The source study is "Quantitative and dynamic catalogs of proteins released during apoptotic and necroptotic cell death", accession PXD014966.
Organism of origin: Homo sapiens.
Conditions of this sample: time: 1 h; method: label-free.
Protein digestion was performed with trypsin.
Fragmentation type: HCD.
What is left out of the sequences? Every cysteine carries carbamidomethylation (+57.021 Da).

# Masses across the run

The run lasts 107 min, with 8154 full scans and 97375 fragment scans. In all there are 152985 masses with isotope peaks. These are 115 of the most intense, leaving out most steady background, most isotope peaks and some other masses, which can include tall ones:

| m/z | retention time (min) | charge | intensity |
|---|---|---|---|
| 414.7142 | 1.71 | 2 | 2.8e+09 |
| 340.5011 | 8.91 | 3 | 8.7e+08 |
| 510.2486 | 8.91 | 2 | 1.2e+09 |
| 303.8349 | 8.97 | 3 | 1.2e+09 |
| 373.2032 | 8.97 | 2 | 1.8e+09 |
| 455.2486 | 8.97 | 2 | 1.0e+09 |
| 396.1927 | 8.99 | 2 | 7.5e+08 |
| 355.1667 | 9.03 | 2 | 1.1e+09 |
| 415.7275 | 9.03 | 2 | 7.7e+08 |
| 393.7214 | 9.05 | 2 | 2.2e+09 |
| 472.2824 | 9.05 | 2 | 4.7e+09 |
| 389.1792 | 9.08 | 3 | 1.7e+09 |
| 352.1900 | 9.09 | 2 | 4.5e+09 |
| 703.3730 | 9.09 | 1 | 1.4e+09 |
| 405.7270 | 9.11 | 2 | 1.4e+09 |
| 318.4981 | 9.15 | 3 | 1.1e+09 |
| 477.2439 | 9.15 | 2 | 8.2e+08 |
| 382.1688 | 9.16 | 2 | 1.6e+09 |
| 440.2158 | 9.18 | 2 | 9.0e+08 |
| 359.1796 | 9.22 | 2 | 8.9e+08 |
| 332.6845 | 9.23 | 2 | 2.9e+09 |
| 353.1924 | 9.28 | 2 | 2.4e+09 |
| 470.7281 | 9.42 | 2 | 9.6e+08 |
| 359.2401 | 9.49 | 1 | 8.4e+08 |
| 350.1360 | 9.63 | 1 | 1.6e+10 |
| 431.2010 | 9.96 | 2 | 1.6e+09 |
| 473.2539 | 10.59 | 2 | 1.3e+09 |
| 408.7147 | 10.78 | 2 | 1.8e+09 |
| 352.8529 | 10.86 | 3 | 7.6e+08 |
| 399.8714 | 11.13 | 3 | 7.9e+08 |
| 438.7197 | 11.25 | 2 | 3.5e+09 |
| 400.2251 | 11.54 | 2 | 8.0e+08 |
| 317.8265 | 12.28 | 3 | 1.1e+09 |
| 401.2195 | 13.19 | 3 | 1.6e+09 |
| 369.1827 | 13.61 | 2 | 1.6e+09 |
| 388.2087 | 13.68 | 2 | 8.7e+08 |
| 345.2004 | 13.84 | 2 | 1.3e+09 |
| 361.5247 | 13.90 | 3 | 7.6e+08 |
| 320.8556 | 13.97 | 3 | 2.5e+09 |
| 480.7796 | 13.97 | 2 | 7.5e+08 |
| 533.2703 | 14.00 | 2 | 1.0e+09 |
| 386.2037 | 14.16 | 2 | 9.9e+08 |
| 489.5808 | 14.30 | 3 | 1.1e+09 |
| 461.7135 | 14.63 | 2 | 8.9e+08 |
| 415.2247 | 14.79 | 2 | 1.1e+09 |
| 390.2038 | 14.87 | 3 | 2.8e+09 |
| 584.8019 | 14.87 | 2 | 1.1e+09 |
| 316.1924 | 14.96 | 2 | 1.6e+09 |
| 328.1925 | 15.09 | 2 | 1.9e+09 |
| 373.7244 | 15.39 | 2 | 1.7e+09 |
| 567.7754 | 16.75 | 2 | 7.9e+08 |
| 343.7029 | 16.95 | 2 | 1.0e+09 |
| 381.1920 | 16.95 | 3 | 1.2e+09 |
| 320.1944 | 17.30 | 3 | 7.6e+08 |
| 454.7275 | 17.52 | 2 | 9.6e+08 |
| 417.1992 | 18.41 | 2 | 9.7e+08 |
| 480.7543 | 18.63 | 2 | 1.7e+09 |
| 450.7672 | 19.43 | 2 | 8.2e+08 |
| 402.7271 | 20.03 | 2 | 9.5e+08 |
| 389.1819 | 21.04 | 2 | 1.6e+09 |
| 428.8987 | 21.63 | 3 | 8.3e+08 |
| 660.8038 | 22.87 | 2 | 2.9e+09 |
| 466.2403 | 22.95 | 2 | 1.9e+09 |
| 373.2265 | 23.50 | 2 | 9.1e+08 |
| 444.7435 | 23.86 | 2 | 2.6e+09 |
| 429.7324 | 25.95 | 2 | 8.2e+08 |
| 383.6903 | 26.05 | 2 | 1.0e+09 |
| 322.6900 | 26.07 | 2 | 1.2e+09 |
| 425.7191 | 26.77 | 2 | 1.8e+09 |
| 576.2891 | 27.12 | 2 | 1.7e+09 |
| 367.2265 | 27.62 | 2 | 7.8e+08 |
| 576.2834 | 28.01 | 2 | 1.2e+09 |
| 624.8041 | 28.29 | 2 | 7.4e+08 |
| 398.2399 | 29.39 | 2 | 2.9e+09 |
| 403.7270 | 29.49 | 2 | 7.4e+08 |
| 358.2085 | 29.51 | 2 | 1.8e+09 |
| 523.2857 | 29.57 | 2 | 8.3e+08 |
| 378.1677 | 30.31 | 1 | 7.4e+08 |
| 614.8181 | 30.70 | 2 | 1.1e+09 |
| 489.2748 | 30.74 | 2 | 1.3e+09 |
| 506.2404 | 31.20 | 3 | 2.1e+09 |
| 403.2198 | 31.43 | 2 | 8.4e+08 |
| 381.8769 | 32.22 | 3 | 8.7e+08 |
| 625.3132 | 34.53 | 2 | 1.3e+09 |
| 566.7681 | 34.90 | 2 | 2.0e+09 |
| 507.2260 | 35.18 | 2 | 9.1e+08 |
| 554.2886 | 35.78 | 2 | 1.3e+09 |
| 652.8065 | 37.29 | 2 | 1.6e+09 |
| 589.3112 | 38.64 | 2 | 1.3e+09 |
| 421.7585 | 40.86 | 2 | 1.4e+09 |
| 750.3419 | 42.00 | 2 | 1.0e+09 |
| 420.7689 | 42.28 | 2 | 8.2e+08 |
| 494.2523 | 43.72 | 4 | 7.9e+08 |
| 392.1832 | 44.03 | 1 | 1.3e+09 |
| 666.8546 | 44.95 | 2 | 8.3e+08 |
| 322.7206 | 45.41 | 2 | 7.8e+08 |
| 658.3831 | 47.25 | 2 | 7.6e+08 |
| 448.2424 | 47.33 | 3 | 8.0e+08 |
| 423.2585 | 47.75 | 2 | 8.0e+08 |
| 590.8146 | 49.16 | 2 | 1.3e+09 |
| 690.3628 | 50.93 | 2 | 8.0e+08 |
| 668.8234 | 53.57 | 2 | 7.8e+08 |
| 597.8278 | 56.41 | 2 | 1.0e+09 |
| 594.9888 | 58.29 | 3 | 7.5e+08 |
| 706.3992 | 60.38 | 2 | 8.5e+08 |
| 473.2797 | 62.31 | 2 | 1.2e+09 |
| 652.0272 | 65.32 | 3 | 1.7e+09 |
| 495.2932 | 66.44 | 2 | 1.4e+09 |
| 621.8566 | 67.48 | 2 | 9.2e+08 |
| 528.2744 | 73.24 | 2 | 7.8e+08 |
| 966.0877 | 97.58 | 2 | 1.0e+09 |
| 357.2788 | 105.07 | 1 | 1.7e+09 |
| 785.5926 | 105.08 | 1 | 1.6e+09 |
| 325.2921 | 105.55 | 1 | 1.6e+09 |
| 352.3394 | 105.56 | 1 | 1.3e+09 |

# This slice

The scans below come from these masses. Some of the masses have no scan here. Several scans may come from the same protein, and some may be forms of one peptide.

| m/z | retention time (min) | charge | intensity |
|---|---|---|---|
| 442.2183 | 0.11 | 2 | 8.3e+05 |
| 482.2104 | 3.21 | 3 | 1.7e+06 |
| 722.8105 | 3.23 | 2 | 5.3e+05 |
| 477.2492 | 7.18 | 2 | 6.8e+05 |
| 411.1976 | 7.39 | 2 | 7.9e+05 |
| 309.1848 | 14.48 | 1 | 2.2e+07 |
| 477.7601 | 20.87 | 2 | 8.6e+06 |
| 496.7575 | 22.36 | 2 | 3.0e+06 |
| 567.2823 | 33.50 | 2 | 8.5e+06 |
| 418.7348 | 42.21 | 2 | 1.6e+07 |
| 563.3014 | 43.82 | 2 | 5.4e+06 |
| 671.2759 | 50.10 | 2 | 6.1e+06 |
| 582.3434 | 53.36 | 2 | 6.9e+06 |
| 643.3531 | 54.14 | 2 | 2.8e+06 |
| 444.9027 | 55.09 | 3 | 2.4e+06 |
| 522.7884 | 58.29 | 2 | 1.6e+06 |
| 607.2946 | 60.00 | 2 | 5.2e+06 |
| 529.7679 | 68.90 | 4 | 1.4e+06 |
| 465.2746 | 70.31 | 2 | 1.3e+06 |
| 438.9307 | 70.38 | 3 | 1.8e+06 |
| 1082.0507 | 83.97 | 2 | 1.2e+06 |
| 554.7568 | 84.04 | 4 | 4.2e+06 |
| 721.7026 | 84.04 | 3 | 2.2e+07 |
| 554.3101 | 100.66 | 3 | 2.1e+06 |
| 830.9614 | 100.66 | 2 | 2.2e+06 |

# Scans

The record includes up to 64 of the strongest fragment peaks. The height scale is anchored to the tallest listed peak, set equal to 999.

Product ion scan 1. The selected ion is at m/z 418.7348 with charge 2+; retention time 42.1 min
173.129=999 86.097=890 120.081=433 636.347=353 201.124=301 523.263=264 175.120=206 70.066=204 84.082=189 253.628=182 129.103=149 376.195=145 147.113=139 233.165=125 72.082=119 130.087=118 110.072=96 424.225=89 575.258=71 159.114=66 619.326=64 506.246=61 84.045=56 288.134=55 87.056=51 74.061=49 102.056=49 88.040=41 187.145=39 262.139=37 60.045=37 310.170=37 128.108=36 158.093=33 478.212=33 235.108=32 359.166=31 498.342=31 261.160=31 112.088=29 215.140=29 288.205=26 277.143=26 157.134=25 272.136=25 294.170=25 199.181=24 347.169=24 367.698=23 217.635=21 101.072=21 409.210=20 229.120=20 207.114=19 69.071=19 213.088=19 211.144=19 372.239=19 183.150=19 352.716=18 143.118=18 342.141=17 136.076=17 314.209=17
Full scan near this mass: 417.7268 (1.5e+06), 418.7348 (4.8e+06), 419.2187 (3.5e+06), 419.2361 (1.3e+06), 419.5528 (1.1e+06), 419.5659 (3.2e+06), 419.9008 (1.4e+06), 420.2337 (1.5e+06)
Matches:
1. SILFSNR (prob. 90%)
From: Tetratricopeptide repeat protein 1 (TTC1, Q99614)
Labelled peaks: {"y1": 175.12, "y3": 376.20, "y4": 523.26, "y4²⁺": 262.14, "y5": 636.35, "b2": 201.12, "b3": 314.21, "y1-NH3": 158.09, "y2-NH3": 272.14, "y3-NH3": 359.17, "y5-NH3": 619.33, "a1": 60.05, "a2": 173.13, "int(FS-CO)": 207.11, "int(LF-CO)": 233.17, "int(FS)": 235.11, "int(LF)": 261.16, "imm. L/I": 86.10, "imm. N": 87.06, "imm. R-NH3": 112.09, "imm. F": 120.08}

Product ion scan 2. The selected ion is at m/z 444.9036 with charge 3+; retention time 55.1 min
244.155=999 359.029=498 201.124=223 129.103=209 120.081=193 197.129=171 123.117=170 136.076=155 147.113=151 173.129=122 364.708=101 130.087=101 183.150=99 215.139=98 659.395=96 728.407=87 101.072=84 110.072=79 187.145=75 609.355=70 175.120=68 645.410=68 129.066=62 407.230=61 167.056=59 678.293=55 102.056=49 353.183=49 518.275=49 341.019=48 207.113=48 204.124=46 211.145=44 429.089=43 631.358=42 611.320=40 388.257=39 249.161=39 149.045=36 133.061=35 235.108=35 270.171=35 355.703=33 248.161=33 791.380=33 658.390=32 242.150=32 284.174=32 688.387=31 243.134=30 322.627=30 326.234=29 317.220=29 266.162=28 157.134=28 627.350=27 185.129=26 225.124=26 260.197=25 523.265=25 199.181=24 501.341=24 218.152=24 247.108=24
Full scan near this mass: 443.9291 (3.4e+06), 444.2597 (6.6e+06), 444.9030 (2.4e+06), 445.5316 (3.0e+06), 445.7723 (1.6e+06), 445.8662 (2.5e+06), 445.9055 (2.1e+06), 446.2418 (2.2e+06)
Matches:
1. EIQYAPLSFHK (prob. 99%)
From: Sialic acid-binding Ig-like lectin 7 (SIGLEC7, Q9Y286)
Labelled peaks: {"y1": 147.11, "y2": 284.17, "y4": 518.28, "y5": 631.36, "y6": 728.41, "y6²⁺": 364.71, "b2": 243.13, "y1-H2O": 129.10, "y1-NH3": 130.09, "y2-H2O": 266.16, "y6-H2O²⁺": 355.70, "b2-H2O": 225.12, "b3-H2O": 353.18, "a1": 102.06, "a2": 215.14, "imm. Q": 101.07, "imm. H": 110.07, "imm. F": 120.08, "imm. Y": 136.08}

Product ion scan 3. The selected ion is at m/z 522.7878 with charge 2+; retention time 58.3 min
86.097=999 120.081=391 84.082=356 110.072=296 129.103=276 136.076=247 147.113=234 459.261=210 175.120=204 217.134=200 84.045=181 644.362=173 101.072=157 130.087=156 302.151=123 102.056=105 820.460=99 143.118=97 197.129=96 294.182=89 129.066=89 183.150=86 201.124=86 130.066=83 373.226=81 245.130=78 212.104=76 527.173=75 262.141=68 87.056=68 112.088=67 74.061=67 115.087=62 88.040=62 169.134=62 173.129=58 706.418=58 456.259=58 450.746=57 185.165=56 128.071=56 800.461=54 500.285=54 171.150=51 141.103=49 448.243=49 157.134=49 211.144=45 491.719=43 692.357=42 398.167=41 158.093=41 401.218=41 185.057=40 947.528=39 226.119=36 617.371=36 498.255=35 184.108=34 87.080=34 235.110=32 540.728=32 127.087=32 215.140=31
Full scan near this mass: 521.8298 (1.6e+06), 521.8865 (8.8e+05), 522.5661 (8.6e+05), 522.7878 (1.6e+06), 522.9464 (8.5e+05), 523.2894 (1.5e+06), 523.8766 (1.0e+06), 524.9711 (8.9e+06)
Matches:
1. PFGVPVSVDK (prob. 99%)
From: E3 ubiquitin-protein ligase RNF220 (RNF220, Q5VTB9)
Labelled peaks: {"y1": 147.11, "y2": 262.14, "y4": 448.24, "y6": 644.36, "y8": 800.46, "y9": 947.53, "b2": 245.13, "b3": 302.15, "b4": 401.22, "y1-H2O": 129.10, "y1-NH3": 130.09, "a2": 217.13, "a4": 373.23, "int(PVSVD)": 498.26, "imm. K-NH3": 84.08, "imm. D": 88.04, "imm. F": 120.08}

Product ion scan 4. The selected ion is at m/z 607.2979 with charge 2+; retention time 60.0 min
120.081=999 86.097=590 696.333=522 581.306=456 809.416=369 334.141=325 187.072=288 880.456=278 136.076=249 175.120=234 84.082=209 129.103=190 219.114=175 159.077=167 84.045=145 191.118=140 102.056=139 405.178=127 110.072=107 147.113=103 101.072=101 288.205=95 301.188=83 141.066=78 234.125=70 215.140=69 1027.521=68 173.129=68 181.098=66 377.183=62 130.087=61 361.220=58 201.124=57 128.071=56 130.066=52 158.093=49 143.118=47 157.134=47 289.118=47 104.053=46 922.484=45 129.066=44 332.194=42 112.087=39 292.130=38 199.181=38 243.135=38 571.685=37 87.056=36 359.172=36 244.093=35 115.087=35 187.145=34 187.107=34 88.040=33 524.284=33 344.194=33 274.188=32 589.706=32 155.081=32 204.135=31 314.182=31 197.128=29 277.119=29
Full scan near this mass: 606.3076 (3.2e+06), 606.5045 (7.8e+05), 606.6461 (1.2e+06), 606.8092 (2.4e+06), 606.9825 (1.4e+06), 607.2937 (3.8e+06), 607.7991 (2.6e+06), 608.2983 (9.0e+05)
Matches:
1. GEFAIDGYSVR (prob. 99%)
From: Src kinase-associated phosphoprotein 2 (SKAP2, O75563)
Labelled peaks: {"y1": 175.12, "y2": 274.19, "y3": 361.22, "y4": 524.28, "y5": 581.31, "y6": 696.33, "y7": 809.42, "y8": 880.46, "y9": 1027.52, "b2": 187.07, "b3": 334.14, "b4": 405.18, "y1-NH3": 158.09, "y3-NH3": 344.19, "a2": 159.08, "a4": 377.18, "int(SV)": 187.11, "int(FA-CO)": 191.12, "int(FA)": 219.11, "int(EF)": 277.12, "imm. E-H2O": 84.05, "imm. L/I": 86.10, "imm. D": 88.04, "imm. E": 102.06, "imm. R-NH3": 112.09, "imm. F": 120.08, "imm. Y": 136.08}

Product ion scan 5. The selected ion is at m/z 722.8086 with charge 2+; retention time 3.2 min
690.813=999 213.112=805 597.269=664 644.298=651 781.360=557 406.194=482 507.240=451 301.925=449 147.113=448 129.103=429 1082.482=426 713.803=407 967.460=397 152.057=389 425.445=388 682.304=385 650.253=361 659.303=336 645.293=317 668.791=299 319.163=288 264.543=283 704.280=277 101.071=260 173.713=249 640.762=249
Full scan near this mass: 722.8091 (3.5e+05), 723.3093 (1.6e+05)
Matches:
1. M(ox)SQDSVHHTSGDK (prob. 99%)
From: Src kinase-associated phosphoprotein 2 (SKAP2, O75563)
Labelled peaks: {"y1": 147.11, "y3": 319.16, "y4": 406.19, "y5": 507.24, "y6": 644.30, "y7": 781.36, "y9": 967.46, "y10": 1082.48, "y1-H2O": 129.10, "y11-NH3²⁺": 597.27, "b12-H2O²⁺": 640.76, "p-CH4SO²⁺": 690.81, "p-H2O²⁺": 713.80, "imm. Q": 101.07}

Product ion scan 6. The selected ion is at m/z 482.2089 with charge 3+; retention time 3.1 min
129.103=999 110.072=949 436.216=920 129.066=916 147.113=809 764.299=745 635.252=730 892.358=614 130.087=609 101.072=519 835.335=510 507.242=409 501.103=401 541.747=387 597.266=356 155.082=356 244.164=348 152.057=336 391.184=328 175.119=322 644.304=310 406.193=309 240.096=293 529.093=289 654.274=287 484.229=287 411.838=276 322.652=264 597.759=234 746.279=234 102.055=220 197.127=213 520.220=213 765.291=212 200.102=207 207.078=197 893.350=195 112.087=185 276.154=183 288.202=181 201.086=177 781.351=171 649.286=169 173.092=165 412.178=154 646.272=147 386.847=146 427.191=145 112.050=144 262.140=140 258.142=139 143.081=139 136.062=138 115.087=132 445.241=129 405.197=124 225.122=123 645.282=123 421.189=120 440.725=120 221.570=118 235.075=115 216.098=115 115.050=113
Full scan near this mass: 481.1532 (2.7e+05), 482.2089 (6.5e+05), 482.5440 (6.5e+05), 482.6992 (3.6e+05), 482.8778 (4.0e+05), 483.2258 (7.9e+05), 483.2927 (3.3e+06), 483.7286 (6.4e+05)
Same neutral mass as scan 5, at another charge and at about the same time. The peaks in common include scan 5's y1, y4, y5, y6 and y7.
Matches:
1. M(ox)SQDSVHHTSGDK (prob. 99%)
From: Src kinase-associated phosphoprotein 2 (SKAP2, O75563)
Labelled peaks: {"y1": 147.11, "y2": 262.14, "y4": 406.19, "y5": 507.24, "y6": 644.30, "y6²⁺": 322.65, "y7": 781.35, "y7²⁺": 391.18, "y8²⁺": 440.73, "y9²⁺": 484.23, "y10²⁺": 541.75, "y12²⁺": 649.29, "b2": 235.08, "b9²⁺": 520.22, "y1-H2O": 129.10, "y1-NH3": 130.09, "y11-NH3²⁺": 597.27, "a2": 207.08, "imm. Q": 101.07, "imm. H": 110.07}
Apparently also in the isolation window: AGAEDDEEK, 2+, precursor 482.20. Ions: b2 129.07, b3 200.10, y2 276.15, y3 405.20, y5 635.25, y6 764.30, y7 835.34, y8 892.36

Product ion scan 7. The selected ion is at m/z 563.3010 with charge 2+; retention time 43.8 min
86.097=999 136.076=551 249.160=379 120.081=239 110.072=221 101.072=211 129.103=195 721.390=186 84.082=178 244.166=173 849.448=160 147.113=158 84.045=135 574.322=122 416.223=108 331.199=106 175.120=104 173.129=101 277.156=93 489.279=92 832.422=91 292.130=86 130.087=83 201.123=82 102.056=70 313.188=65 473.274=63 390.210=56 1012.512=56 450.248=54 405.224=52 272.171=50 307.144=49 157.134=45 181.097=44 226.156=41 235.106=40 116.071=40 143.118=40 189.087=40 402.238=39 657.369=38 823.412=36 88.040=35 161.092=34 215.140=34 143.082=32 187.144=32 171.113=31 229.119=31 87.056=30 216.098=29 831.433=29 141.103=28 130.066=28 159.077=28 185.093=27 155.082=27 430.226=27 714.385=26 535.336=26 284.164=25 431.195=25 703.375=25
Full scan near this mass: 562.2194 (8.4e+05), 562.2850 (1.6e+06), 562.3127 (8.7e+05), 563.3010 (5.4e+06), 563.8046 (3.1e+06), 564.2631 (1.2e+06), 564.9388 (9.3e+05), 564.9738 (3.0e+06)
Matches:
1. IYQFTAASPK (prob. 99%)
From: Src kinase-associated phosphoprotein 2 (SKAP2, O75563)
Labelled peaks: {"y1": 147.11, "y2": 244.17, "y3": 331.20, "y4": 402.24, "y5": 473.27, "y6": 574.32, "y7": 721.39, "y8": 849.45, "y9": 1012.51, "b2": 277.16, "y1-H2O": 129.10, "y1-NH3": 130.09, "y2-H2O": 226.16, "y3-H2O": 313.19, "y7-H2O": 703.38, "y8-H2O": 831.43, "y8-NH3": 832.42, "y8-H2O²⁺": 416.22, "a2": 249.16, "int(AA)": 143.08, "int(AS)": 159.08, "int(SP)": 185.09, "int(YQ)": 292.13, "imm. Q-NH3": 84.05, "imm. K-NH3": 84.08, "imm. L/I": 86.10, "imm. Q": 101.07, "imm. F": 120.08, "imm. Y": 136.08}

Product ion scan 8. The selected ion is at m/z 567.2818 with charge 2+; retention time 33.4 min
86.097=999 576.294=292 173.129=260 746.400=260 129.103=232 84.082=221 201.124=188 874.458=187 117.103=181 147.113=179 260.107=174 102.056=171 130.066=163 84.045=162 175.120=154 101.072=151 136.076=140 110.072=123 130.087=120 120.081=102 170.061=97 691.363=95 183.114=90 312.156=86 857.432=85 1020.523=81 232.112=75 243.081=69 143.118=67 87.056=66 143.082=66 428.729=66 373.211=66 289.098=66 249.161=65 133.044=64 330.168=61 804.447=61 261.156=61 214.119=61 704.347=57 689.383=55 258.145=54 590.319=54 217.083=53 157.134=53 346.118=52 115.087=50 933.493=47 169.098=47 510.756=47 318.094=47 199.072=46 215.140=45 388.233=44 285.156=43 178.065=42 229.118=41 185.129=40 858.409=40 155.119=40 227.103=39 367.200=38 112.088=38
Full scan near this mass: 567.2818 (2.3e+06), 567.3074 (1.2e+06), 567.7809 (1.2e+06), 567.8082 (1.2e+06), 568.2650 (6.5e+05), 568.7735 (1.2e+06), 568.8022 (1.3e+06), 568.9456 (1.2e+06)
Matches:
1. VCQGIGMVNR (prob. 99%)
From: Peptidyl-prolyl cis-trans isomerase-like 1 (PPIL1, Q9Y3C6)
Labelled peaks: {"y1": 175.12, "y3": 388.23, "y5": 576.29, "y6": 689.38, "y7": 746.40, "y8": 874.46, "b2": 260.11, "y8-NH3": 857.43, "a2": 232.11, "int(CQG)": 346.12, "imm. Q-NH3": 84.05, "imm. L/I": 86.10, "imm. N": 87.06, "imm. Q": 101.07, "imm. R-NH3": 112.09, "imm. C(cam)": 133.04}

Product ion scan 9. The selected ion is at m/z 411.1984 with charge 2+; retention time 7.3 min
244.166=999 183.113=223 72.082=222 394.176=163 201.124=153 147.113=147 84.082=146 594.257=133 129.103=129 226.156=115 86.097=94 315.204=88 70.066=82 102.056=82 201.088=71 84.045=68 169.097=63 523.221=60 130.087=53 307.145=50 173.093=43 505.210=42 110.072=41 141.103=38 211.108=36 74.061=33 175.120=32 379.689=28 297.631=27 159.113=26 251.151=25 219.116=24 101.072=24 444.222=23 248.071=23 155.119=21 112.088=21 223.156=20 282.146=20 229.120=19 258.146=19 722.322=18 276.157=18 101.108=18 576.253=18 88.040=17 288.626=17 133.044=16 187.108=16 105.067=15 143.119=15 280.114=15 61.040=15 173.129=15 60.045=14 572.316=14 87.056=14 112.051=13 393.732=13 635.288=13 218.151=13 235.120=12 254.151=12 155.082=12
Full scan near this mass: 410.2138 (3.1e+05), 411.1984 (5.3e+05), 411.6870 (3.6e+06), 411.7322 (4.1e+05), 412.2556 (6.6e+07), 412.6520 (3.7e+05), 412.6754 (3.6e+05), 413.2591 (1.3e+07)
Matches:
1. VSEETEK (prob. 90%)
From: Unconventional myosin-IXb (MYO9B, Q13459)
Labelled peaks: {"y1": 147.11, "y2": 276.16, "y5": 635.29, "y6": 722.32, "b2": 187.11, "y1-H2O": 129.10, "y1-NH3": 130.09, "y2-H2O": 258.15, "b2-H2O": 169.10, "a2": 159.11, "imm. S": 60.05, "imm. V": 72.08, "imm. T": 74.06, "imm. E-H2O": 84.05, "imm. K-NH3": 84.08, "imm. K": 101.11, "imm. E": 102.06}

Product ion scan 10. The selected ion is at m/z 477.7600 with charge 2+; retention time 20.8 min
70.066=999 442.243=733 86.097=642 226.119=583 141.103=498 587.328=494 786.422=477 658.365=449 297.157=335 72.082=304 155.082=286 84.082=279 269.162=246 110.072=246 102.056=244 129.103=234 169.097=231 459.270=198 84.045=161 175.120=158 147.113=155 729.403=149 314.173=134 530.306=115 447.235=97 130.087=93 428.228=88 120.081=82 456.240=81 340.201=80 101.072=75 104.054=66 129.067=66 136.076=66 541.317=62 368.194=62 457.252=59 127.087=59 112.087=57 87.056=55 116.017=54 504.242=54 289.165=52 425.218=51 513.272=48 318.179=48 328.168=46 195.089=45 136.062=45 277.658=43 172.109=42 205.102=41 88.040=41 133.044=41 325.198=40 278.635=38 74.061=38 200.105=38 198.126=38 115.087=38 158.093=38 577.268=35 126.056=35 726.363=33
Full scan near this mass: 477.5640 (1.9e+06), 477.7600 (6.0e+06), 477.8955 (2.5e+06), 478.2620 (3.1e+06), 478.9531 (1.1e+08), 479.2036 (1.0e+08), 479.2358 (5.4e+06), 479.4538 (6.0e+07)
Matches:
1. PAGAAGGGVAAR (prob. 90%)
Labelled peaks: {"y1": 175.12, "y6": 530.31, "y7": 587.33, "y8": 658.37, "y9": 729.40, "y10": 786.42, "b2": 169.10, "b3": 226.12, "b4": 297.16, "b5": 368.19, "b6": 425.22, "y1-NH3": 158.09, "a2": 141.10, "a3": 198.13, "a4": 269.16, "a5": 340.20, "int(AG-CO)": 101.07, "int(AG)": 129.07, "int(AGA)": 200.11, "imm. P": 70.07, "imm. V": 72.08, "imm. R-NH3": 112.09}

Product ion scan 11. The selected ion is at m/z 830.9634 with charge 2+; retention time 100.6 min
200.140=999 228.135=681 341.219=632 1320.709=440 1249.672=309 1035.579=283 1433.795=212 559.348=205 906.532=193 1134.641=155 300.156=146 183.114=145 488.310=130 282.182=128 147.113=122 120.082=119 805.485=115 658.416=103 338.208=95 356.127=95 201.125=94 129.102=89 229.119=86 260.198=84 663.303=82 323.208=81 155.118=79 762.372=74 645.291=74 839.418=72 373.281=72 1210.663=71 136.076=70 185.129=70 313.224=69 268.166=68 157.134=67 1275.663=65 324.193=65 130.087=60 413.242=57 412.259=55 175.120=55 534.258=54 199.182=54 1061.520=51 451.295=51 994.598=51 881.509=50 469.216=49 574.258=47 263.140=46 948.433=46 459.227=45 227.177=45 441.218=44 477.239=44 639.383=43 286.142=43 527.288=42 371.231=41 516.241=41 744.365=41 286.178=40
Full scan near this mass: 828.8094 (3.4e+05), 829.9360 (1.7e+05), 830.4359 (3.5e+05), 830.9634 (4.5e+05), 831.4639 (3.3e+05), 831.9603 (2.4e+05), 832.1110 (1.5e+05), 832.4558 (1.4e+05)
Matches:
1. NLLADVETFVADILK (prob. 99%)
From: Src kinase-associated phosphoprotein 2 (SKAP2, O75563)
Labelled peaks: {"y1": 147.11, "y2": 260.20, "y3": 373.28, "y4": 488.31, "y5": 559.35, "y6": 658.42, "y7": 805.49, "y8": 906.53, "y9": 1035.58, "y10": 1134.64, "y11": 1249.67, "y12": 1320.71, "y13": 1433.80, "b2": 228.14, "b3": 341.22, "b4": 412.26, "b5": 527.29, "y1-H2O": 129.10, "y1-NH3": 130.09, "b3-H2O": 323.21, "b3-NH3": 324.19, "b8-NH3": 839.42, "a2": 200.14, "a3": 313.22, "int(LA-CO)": 157.13, "int(LA)": 185.13, "int(LL-CO)": 199.18, "int(VE-CO)": 201.13, "int(LL)": 227.18, "int(VE)": 229.12, "int(ADV)": 286.14, "int(LAD)": 300.16, "int(LLAD)": 413.24, "int(VETF)": 477.24, "imm. F": 120.08}

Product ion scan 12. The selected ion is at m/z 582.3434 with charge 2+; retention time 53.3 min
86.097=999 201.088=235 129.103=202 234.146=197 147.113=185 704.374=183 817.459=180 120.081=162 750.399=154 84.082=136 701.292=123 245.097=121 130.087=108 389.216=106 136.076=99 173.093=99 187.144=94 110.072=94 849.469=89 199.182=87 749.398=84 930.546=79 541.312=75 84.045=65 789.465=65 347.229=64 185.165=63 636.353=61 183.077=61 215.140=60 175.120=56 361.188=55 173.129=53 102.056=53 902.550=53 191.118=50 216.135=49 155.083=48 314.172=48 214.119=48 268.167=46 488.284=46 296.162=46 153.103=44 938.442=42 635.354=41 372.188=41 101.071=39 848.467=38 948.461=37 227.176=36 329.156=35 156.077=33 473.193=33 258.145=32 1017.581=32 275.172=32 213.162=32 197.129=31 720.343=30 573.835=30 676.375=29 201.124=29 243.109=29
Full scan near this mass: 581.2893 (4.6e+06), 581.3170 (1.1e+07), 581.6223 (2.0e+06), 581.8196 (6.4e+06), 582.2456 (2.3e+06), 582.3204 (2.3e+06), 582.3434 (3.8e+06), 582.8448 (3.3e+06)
Matches:
1. RGDVIYILSK (prob. 99%)
From: Src kinase-associated phosphoprotein 2 (SKAP2, O75563)
Labelled peaks: {"y1": 147.11, "y2": 234.15, "y3": 347.23, "b3": 329.16, "b5": 541.31, "b6": 704.37, "b7": 817.46, "b8": 930.55, "b9": 1017.58, "y1-H2O": 129.10, "y1-NH3": 130.09, "y2-H2O": 216.14, "a6": 676.38, "a7": 789.47, "a8": 902.55, "p-NH3²⁺": 573.84, "int(LS-CO)": 173.13, "int(VI-CO)": 185.17, "int(IL-CO)": 199.18, "int(LS)": 201.12, "int(VI)": 213.16, "int(IL)": 227.18, "imm. K-NH3": 84.08, "imm. L/I": 86.10, "imm. Y": 136.08}
Apparently also in the isolation window: EAIVNFVNQK, 2+, precursor 581.32. Ions: b2 201.09, y2 275.17, b3 314.17, y3 389.22, y4 488.28, y5 635.35, y6 749.40, y7 848.47

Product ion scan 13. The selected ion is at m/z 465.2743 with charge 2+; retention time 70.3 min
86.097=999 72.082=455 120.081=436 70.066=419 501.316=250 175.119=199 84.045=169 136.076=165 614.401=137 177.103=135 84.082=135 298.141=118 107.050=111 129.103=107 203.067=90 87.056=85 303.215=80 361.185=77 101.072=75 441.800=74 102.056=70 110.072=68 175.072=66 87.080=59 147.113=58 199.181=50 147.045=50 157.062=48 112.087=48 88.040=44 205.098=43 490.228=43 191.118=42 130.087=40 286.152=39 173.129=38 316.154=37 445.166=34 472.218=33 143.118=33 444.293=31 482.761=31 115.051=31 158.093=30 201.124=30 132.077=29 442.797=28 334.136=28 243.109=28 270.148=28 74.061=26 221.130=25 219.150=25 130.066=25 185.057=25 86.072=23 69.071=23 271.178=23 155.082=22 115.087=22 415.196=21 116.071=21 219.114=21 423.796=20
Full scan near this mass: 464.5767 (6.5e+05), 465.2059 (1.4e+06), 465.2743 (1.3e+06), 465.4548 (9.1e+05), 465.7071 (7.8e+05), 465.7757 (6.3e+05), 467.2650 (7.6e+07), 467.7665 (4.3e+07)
Matches:
1. DSLLGGVLR (prob. 99%)
From: Dedicator of cytokinesis protein 8 (DOCK8, Q8NF50)
Labelled peaks: {"y1": 175.12, "y4": 444.29, "y5": 501.32, "y6": 614.40, "b2": 203.07, "b3": 316.15, "y1-NH3": 158.09, "y2-NH3": 271.18, "b2-H2O": 185.06, "b3-H2O": 298.14, "a1": 88.04, "a2": 175.07, "int(GG-CO)": 87.06, "int(GG)": 115.05, "int(SL-CO)": 173.13, "int(SL)": 201.12, "imm. V": 72.08, "imm. L/I": 86.10, "imm. R-NH3": 112.09}

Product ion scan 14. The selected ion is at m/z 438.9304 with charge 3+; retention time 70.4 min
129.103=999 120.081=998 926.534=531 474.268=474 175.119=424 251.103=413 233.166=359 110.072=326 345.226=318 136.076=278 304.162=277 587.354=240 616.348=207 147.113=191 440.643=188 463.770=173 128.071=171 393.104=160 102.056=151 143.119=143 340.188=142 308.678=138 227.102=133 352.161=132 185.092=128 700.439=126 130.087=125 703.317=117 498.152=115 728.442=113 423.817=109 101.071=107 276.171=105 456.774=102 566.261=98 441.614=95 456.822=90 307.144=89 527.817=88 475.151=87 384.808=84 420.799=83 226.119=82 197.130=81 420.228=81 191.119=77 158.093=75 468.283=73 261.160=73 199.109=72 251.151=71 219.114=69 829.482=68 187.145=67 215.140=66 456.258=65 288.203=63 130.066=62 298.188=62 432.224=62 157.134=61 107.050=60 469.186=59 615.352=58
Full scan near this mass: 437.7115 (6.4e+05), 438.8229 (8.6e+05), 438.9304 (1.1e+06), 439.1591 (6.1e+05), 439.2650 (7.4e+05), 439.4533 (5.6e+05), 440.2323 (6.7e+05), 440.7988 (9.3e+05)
Matches:
1. IFKPELLEGIR (prob. 99%)
From: Xaa-Arg dipeptidase (PM20D2, Q8IYS1)
Labelled peaks: {"y1": 175.12, "y2": 288.20, "y3": 345.23, "y4": 474.27, "y5": 587.35, "y6": 700.44, "y7": 829.48, "y8": 926.53, "y8²⁺": 463.77, "y9²⁺": 527.82, "b2": 261.16, "b5": 615.35, "b6": 728.44, "y1-NH3": 158.09, "y4-H2O": 456.26, "a2": 233.17, "int(PEL)": 340.19, "int(KPEL)": 468.28, "imm. E": 102.06, "imm. F": 120.08}

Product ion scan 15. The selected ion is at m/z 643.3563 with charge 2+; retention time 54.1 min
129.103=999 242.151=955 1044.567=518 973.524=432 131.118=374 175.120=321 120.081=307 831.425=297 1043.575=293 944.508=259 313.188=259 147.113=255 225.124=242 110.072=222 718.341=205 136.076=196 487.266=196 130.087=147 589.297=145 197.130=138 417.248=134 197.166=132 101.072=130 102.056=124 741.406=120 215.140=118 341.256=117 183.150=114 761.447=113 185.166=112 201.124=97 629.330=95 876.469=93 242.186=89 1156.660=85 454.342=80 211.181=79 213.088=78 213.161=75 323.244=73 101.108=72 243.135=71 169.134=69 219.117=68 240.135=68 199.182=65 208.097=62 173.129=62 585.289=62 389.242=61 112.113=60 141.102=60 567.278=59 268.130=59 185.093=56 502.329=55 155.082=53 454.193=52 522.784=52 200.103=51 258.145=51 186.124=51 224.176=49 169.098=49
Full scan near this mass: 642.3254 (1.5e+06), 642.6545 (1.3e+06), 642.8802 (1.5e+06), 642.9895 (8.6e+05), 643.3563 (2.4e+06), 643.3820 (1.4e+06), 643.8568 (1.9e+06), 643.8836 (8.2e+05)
Matches:
1. LQAPDSATLLEK (prob. 99%)
From: PHD finger protein 23 (PHF23, Q9BUL5)
Labelled peaks: {"y1": 147.11, "y3": 389.24, "y4": 502.33, "y7": 761.45, "y8": 876.47, "y9": 973.52, "y9²⁺": 487.27, "y10": 1044.57, "y10²⁺": 522.78, "b2": 242.15, "b3": 313.19, "y1-H2O": 129.10, "y1-NH3": 130.09, "y2-H2O": 258.15, "b2-NH3": 225.12, "int(PDSATL)": 585.29, "imm. Q": 101.07, "imm. K": 101.11, "imm. E": 102.06}
Apparently also in the isolation window: KLVIIEGDLER, 2+, precursor 642.88. Ions: y1 175.12, b2 242.19, b3 341.26, y3 417.25, b4 454.34, y5 589.30, y6 718.34, y7 831.43, y8 944.51, y9 1043.58, y10 1156.66

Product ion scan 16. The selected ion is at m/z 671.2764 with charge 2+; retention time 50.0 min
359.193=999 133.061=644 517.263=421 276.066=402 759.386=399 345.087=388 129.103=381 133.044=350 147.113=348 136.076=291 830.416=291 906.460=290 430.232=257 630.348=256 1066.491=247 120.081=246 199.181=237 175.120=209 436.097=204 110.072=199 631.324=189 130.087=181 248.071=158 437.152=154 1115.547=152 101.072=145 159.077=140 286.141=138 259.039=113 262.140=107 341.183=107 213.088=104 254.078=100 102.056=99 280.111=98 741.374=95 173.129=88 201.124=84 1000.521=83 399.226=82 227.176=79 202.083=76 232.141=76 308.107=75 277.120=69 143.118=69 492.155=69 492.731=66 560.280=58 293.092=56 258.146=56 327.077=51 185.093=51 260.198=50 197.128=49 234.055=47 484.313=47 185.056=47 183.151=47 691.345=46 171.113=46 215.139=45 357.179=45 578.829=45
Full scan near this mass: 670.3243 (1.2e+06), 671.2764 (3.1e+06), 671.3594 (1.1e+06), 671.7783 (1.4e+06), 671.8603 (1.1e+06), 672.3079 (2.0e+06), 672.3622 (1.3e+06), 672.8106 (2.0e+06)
Matches:
1. DCCFEISAPDK (prob. 99%)
From: Src kinase-associated phosphoprotein 2 (SKAP2, O75563)
Labelled peaks: {"y1": 147.11, "y2": 262.14, "y3": 359.19, "y4": 430.23, "y5": 517.26, "y6": 630.35, "y7": 759.39, "y8": 906.46, "y9": 1066.49, "b2": 276.07, "b3": 436.10, "y1-H2O": 129.10, "y1-NH3": 130.09, "y3-H2O": 341.18, "y7-H2O": 741.37, "a2": 248.07, "int(SA)": 159.08, "int(IS-CO)": 173.13, "int(PD-CO)": 185.09, "int(IS)": 201.12, "int(PD)": 213.09, "int(FE)": 277.12, "int(CF-CO)": 280.11, "int(CF)": 308.11, "int(CFE)": 437.15, "imm. E": 102.06, "imm. F": 120.08, "imm. C(cam)": 133.04}
Apparently also in the isolation window: LLDGLAQAQAEGR, 2+, precursor 671.36. Ions: y1 175.12, b2 227.18, y2 232.14, b4 399.23, y5 560.28, y8 830.42, y10 1000.52, y11 1115.55

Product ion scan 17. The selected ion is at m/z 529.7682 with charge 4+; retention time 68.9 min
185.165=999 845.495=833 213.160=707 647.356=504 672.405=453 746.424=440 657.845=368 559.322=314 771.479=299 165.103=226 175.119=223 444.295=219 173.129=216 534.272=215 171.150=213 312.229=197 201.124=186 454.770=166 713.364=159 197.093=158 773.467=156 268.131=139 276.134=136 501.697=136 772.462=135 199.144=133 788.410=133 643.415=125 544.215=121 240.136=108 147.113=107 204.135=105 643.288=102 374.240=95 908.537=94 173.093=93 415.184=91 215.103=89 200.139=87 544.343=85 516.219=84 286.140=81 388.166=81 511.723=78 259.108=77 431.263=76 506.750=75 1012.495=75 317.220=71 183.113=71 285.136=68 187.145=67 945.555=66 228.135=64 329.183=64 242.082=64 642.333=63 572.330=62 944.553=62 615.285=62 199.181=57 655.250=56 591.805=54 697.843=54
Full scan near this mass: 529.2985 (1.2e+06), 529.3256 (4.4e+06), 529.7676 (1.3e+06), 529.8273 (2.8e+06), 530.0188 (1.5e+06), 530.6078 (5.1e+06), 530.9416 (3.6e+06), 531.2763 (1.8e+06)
Matches:
1. SLQVFEETGISHSEFLHR (prob. 90%)
From: tRNA dimethylallyltransferase (TRIT1, Q9H3H1)
Labelled peaks: {"y1": 175.12, "y4": 572.33, "y6": 788.41, "y8": 1012.50, "y8²⁺": 506.75, "y10²⁺": 591.81, "y11²⁺": 642.33, "b2": 201.12, "b3": 329.18, "y12-H2O²⁺": 697.84, "b2-H2O": 183.11, "a2": 173.13}

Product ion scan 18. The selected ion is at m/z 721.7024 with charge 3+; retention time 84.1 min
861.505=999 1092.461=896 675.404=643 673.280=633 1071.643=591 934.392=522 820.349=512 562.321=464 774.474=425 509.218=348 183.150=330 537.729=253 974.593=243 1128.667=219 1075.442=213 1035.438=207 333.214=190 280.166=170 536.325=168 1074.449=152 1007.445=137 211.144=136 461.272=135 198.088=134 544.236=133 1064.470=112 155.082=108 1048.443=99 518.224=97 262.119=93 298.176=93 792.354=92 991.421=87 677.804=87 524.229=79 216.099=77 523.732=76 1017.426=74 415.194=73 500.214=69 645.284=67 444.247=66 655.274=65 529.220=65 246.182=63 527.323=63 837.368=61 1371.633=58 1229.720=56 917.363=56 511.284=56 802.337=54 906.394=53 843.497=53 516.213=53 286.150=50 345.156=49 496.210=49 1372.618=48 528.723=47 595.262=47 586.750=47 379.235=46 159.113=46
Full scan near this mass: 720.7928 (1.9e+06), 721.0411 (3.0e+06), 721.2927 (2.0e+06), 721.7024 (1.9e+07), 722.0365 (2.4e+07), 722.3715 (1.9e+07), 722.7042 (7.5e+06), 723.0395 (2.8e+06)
Matches:
1. REEEEFNTGPLSVLTQSVK (prob. 99%)
From: Small nuclear ribonucleoprotein Sm D2 (SNRPD2, P62316)
Labelled peaks: {"y2": 246.18, "y3": 333.21, "y4": 461.27, "y5": 562.32, "y6": 675.40, "y7": 774.47, "y8": 861.51, "y9": 974.59, "y10": 1071.64, "y10²⁺": 536.33, "y11": 1128.67, "y12": 1229.72, "b2": 286.15, "b3": 415.19, "b4": 544.24, "b5": 673.28, "b6": 820.35, "b7": 934.39, "b8": 1035.44, "b8²⁺": 518.22, "b9": 1092.46, "b10²⁺": 595.26, "y4-NH3": 444.25, "y8-H2O": 843.50, "y10-H2O²⁺": 527.32, "b5-H2O": 655.27, "b6-H2O": 802.34, "b7-NH3": 917.36, "b8-H2O": 1017.43, "b8-H2O²⁺": 509.22, "b9-H2O": 1074.45, "b9-NH3": 1075.44, "b9-H2O²⁺": 537.73, "b10-NH3²⁺": 586.75, "a5": 645.28, "a6": 792.35, "a7": 906.39, "a8": 1007.45, "a9": 1064.47, "int(GP)": 155.08, "int(PL-CO)": 183.15, "int(NT-H2O)": 198.09, "int(PL)": 211.14, "int(NT)": 216.10, "int(FN)": 262.12, "int(PLS-H2O)": 280.17, "int(PLS)": 298.18}

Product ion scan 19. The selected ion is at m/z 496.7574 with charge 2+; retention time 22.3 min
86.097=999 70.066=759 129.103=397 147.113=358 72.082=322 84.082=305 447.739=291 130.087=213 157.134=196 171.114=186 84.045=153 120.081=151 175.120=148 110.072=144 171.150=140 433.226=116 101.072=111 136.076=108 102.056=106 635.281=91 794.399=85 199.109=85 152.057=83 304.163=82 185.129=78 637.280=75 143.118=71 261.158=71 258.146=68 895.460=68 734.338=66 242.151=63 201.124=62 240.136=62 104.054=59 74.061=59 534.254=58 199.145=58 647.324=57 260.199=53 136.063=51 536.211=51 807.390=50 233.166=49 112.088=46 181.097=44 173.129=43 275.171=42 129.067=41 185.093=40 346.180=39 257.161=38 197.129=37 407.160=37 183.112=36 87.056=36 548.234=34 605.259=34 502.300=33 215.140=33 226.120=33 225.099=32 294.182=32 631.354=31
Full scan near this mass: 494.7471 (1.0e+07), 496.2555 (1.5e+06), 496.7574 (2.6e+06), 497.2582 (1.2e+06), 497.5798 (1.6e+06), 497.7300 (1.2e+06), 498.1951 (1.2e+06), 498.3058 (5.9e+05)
Matches:
1. PTYENLQK (prob. 99%)
From: ADP-ribose glycohydrolase OARD1 (OARD1, Q9Y530)
Labelled peaks: {"y1": 147.11, "y2": 275.17, "y4": 502.30, "y6": 794.40, "y7": 895.46, "b2": 199.11, "b5": 605.26, "y1-H2O": 129.10, "y1-NH3": 130.09, "y2-H2O": 257.16, "y2-NH3": 258.15, "b2-H2O": 181.10, "a2": 171.11, "int(LQ)": 242.15, "int(YEN)": 407.16, "imm. P": 70.07, "imm. T": 74.06, "imm. E-H2O": 84.05, "imm. K-NH3": 84.08, "imm. L/I": 86.10, "imm. N": 87.06, "imm. Q": 101.07, "imm. E": 102.06, "imm. Y": 136.08}

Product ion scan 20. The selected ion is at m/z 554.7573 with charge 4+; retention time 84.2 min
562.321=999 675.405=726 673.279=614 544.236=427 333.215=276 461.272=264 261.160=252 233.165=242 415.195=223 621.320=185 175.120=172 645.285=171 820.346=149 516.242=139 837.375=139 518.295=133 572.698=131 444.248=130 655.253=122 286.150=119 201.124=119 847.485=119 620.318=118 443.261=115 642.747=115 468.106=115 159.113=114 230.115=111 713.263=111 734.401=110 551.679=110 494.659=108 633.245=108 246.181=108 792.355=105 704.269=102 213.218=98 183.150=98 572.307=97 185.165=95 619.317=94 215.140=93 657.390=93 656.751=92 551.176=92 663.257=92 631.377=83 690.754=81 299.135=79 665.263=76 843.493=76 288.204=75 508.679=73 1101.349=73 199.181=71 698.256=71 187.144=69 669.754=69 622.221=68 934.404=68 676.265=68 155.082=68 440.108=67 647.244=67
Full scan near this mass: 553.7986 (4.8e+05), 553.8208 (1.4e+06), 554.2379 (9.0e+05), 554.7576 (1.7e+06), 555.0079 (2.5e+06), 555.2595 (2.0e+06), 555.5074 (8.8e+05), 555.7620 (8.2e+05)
Matches: unidentified

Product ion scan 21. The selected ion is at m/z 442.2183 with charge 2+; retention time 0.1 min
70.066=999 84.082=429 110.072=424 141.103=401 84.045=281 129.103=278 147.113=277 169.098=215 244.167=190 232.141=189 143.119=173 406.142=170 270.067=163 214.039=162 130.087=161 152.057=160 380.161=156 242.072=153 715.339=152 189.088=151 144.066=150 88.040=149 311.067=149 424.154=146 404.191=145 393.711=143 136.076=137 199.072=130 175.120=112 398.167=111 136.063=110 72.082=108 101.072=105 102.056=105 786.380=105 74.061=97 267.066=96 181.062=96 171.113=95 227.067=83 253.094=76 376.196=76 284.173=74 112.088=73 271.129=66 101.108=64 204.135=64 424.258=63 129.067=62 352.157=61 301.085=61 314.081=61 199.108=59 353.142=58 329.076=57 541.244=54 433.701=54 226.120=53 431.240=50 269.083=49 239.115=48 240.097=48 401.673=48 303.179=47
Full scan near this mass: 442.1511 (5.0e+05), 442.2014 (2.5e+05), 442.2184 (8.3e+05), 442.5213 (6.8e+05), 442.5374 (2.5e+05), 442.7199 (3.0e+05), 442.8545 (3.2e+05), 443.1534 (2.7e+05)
Matches:
1. PAGADSTHK (prob. 70%)
2. something unlisted (prob. 30%)
From: Transcription intermediary factor 1-alpha (TRIM24, O15164), if the peptide is right
Labelled peaks: {"y1": 147.11, "y2": 284.17, "y7": 715.34, "y8": 786.38, "b2": 169.10, "b3": 226.12, "y1-H2O": 129.10, "y1-NH3": 130.09, "a2": 141.10, "p-NH3²⁺": 433.70, "imm. P": 70.07, "imm. T": 74.06, "imm. K-NH3": 84.08, "imm. D": 88.04, "imm. K": 101.11, "imm. H": 110.07}

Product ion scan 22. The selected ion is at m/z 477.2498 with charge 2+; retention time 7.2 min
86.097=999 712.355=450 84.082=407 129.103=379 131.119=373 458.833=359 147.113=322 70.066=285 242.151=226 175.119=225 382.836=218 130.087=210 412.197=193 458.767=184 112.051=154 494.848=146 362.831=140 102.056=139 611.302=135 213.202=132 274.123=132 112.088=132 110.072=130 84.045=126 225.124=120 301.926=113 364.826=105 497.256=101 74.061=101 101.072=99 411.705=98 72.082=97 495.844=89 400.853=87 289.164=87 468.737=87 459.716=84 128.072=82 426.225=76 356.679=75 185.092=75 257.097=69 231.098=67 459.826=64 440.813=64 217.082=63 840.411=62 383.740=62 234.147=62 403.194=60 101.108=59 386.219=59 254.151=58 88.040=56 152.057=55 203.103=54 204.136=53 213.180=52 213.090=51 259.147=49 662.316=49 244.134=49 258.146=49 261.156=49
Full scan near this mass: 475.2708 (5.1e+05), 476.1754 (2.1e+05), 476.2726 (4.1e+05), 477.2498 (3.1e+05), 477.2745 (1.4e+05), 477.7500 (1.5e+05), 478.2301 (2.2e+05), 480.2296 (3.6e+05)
Matches:
1. LQTNAHNR (prob. 99%)
From: Volume-regulated anion channel subunit LRRC8C (LRRC8C, Q8TDW0)
Labelled peaks: {"y1": 175.12, "y2": 289.16, "y3": 426.23, "y4": 497.26, "y5": 611.30, "y6": 712.36, "y6²⁺": 356.68, "y7": 840.41, "b2": 242.15, "y7-H2O²⁺": 411.71, "y7-NH3²⁺": 412.20, "b2-NH3": 225.12, "p-NH3²⁺": 468.74, "imm. T": 74.06, "imm. Q-NH3": 84.05, "imm. L/I": 86.10, "imm. Q": 101.07, "imm. H": 110.07, "imm. R-NH3": 112.09}

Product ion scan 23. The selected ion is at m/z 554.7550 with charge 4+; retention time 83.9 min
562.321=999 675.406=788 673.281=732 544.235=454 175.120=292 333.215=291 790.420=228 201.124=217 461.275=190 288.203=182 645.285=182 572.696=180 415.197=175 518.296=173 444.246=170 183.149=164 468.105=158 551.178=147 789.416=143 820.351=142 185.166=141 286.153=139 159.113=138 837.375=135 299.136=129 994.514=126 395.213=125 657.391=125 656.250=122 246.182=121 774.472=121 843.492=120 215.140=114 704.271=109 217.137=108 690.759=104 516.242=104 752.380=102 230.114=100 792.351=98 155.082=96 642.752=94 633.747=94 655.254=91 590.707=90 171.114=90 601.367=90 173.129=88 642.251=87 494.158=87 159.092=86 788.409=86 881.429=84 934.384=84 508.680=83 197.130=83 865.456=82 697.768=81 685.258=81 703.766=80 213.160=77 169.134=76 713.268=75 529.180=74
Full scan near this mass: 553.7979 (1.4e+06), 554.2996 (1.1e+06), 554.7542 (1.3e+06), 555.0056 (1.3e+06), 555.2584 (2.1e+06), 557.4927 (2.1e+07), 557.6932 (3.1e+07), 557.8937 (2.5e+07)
Matches: no reliable match

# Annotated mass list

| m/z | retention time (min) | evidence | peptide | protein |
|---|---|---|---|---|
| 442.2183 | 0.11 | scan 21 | PAGADSTHK (uncertain) | TRIM24, if the peptide is right |
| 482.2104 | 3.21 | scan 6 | M(ox)SQDSVHHTSGDK | SKAP2 |
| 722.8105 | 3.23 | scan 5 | M(ox)SQDSVHHTSGDK | SKAP2 |
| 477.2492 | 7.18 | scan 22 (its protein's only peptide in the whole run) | LQTNAHNR | LRRC8C (rests on one peptide) |
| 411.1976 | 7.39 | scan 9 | VSEETEK | MYO9B |
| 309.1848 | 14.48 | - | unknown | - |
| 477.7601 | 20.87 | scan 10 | PAGAAGGGVAAR | - |
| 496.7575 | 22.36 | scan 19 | PTYENLQK | OARD1 |
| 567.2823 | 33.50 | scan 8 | VCQGIGMVNR | PPIL1 |
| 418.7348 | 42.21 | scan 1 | SILFSNR | TTC1 |
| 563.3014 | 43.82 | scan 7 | IYQFTAASPK | SKAP2 |
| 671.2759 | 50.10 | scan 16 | DCCFEISAPDK | SKAP2 |
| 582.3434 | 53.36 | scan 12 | RGDVIYILSK | SKAP2 |
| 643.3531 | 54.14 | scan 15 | LQAPDSATLLEK | PHF23 |
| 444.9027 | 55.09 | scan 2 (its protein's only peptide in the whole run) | EIQYAPLSFHK | SIGLEC7 (rests on one peptide) |
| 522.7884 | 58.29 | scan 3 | PFGVPVSVDK | RNF220 |
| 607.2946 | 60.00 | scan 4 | GEFAIDGYSVR | SKAP2 |
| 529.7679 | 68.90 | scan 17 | SLQVFEETGISHSEFLHR | TRIT1 |
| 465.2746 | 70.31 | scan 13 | DSLLGGVLR | DOCK8 |
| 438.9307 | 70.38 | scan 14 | IFKPELLEGIR | PM20D2 |
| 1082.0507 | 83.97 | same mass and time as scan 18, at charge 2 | REEEEFNTGPLSVLTQSVK | SNRPD2 |
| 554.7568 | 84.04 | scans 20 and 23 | unknown | - |
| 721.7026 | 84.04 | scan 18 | REEEEFNTGPLSVLTQSVK | SNRPD2 |
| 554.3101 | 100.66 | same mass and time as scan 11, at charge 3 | NLLADVETFVADILK | SKAP2 |
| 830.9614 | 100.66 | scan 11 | NLLADVETFVADILK | SKAP2 |

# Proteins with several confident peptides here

- Scans 4, 5, 6, 7, 11, 12 and 16: 6 peptides of Src kinase-associated phosphoprotein 2 (SKAP2, O75563). These scans cover residues 19-33, 162-172, 184-194, 196-205, 282-294 and 320-329 of its 359 residues.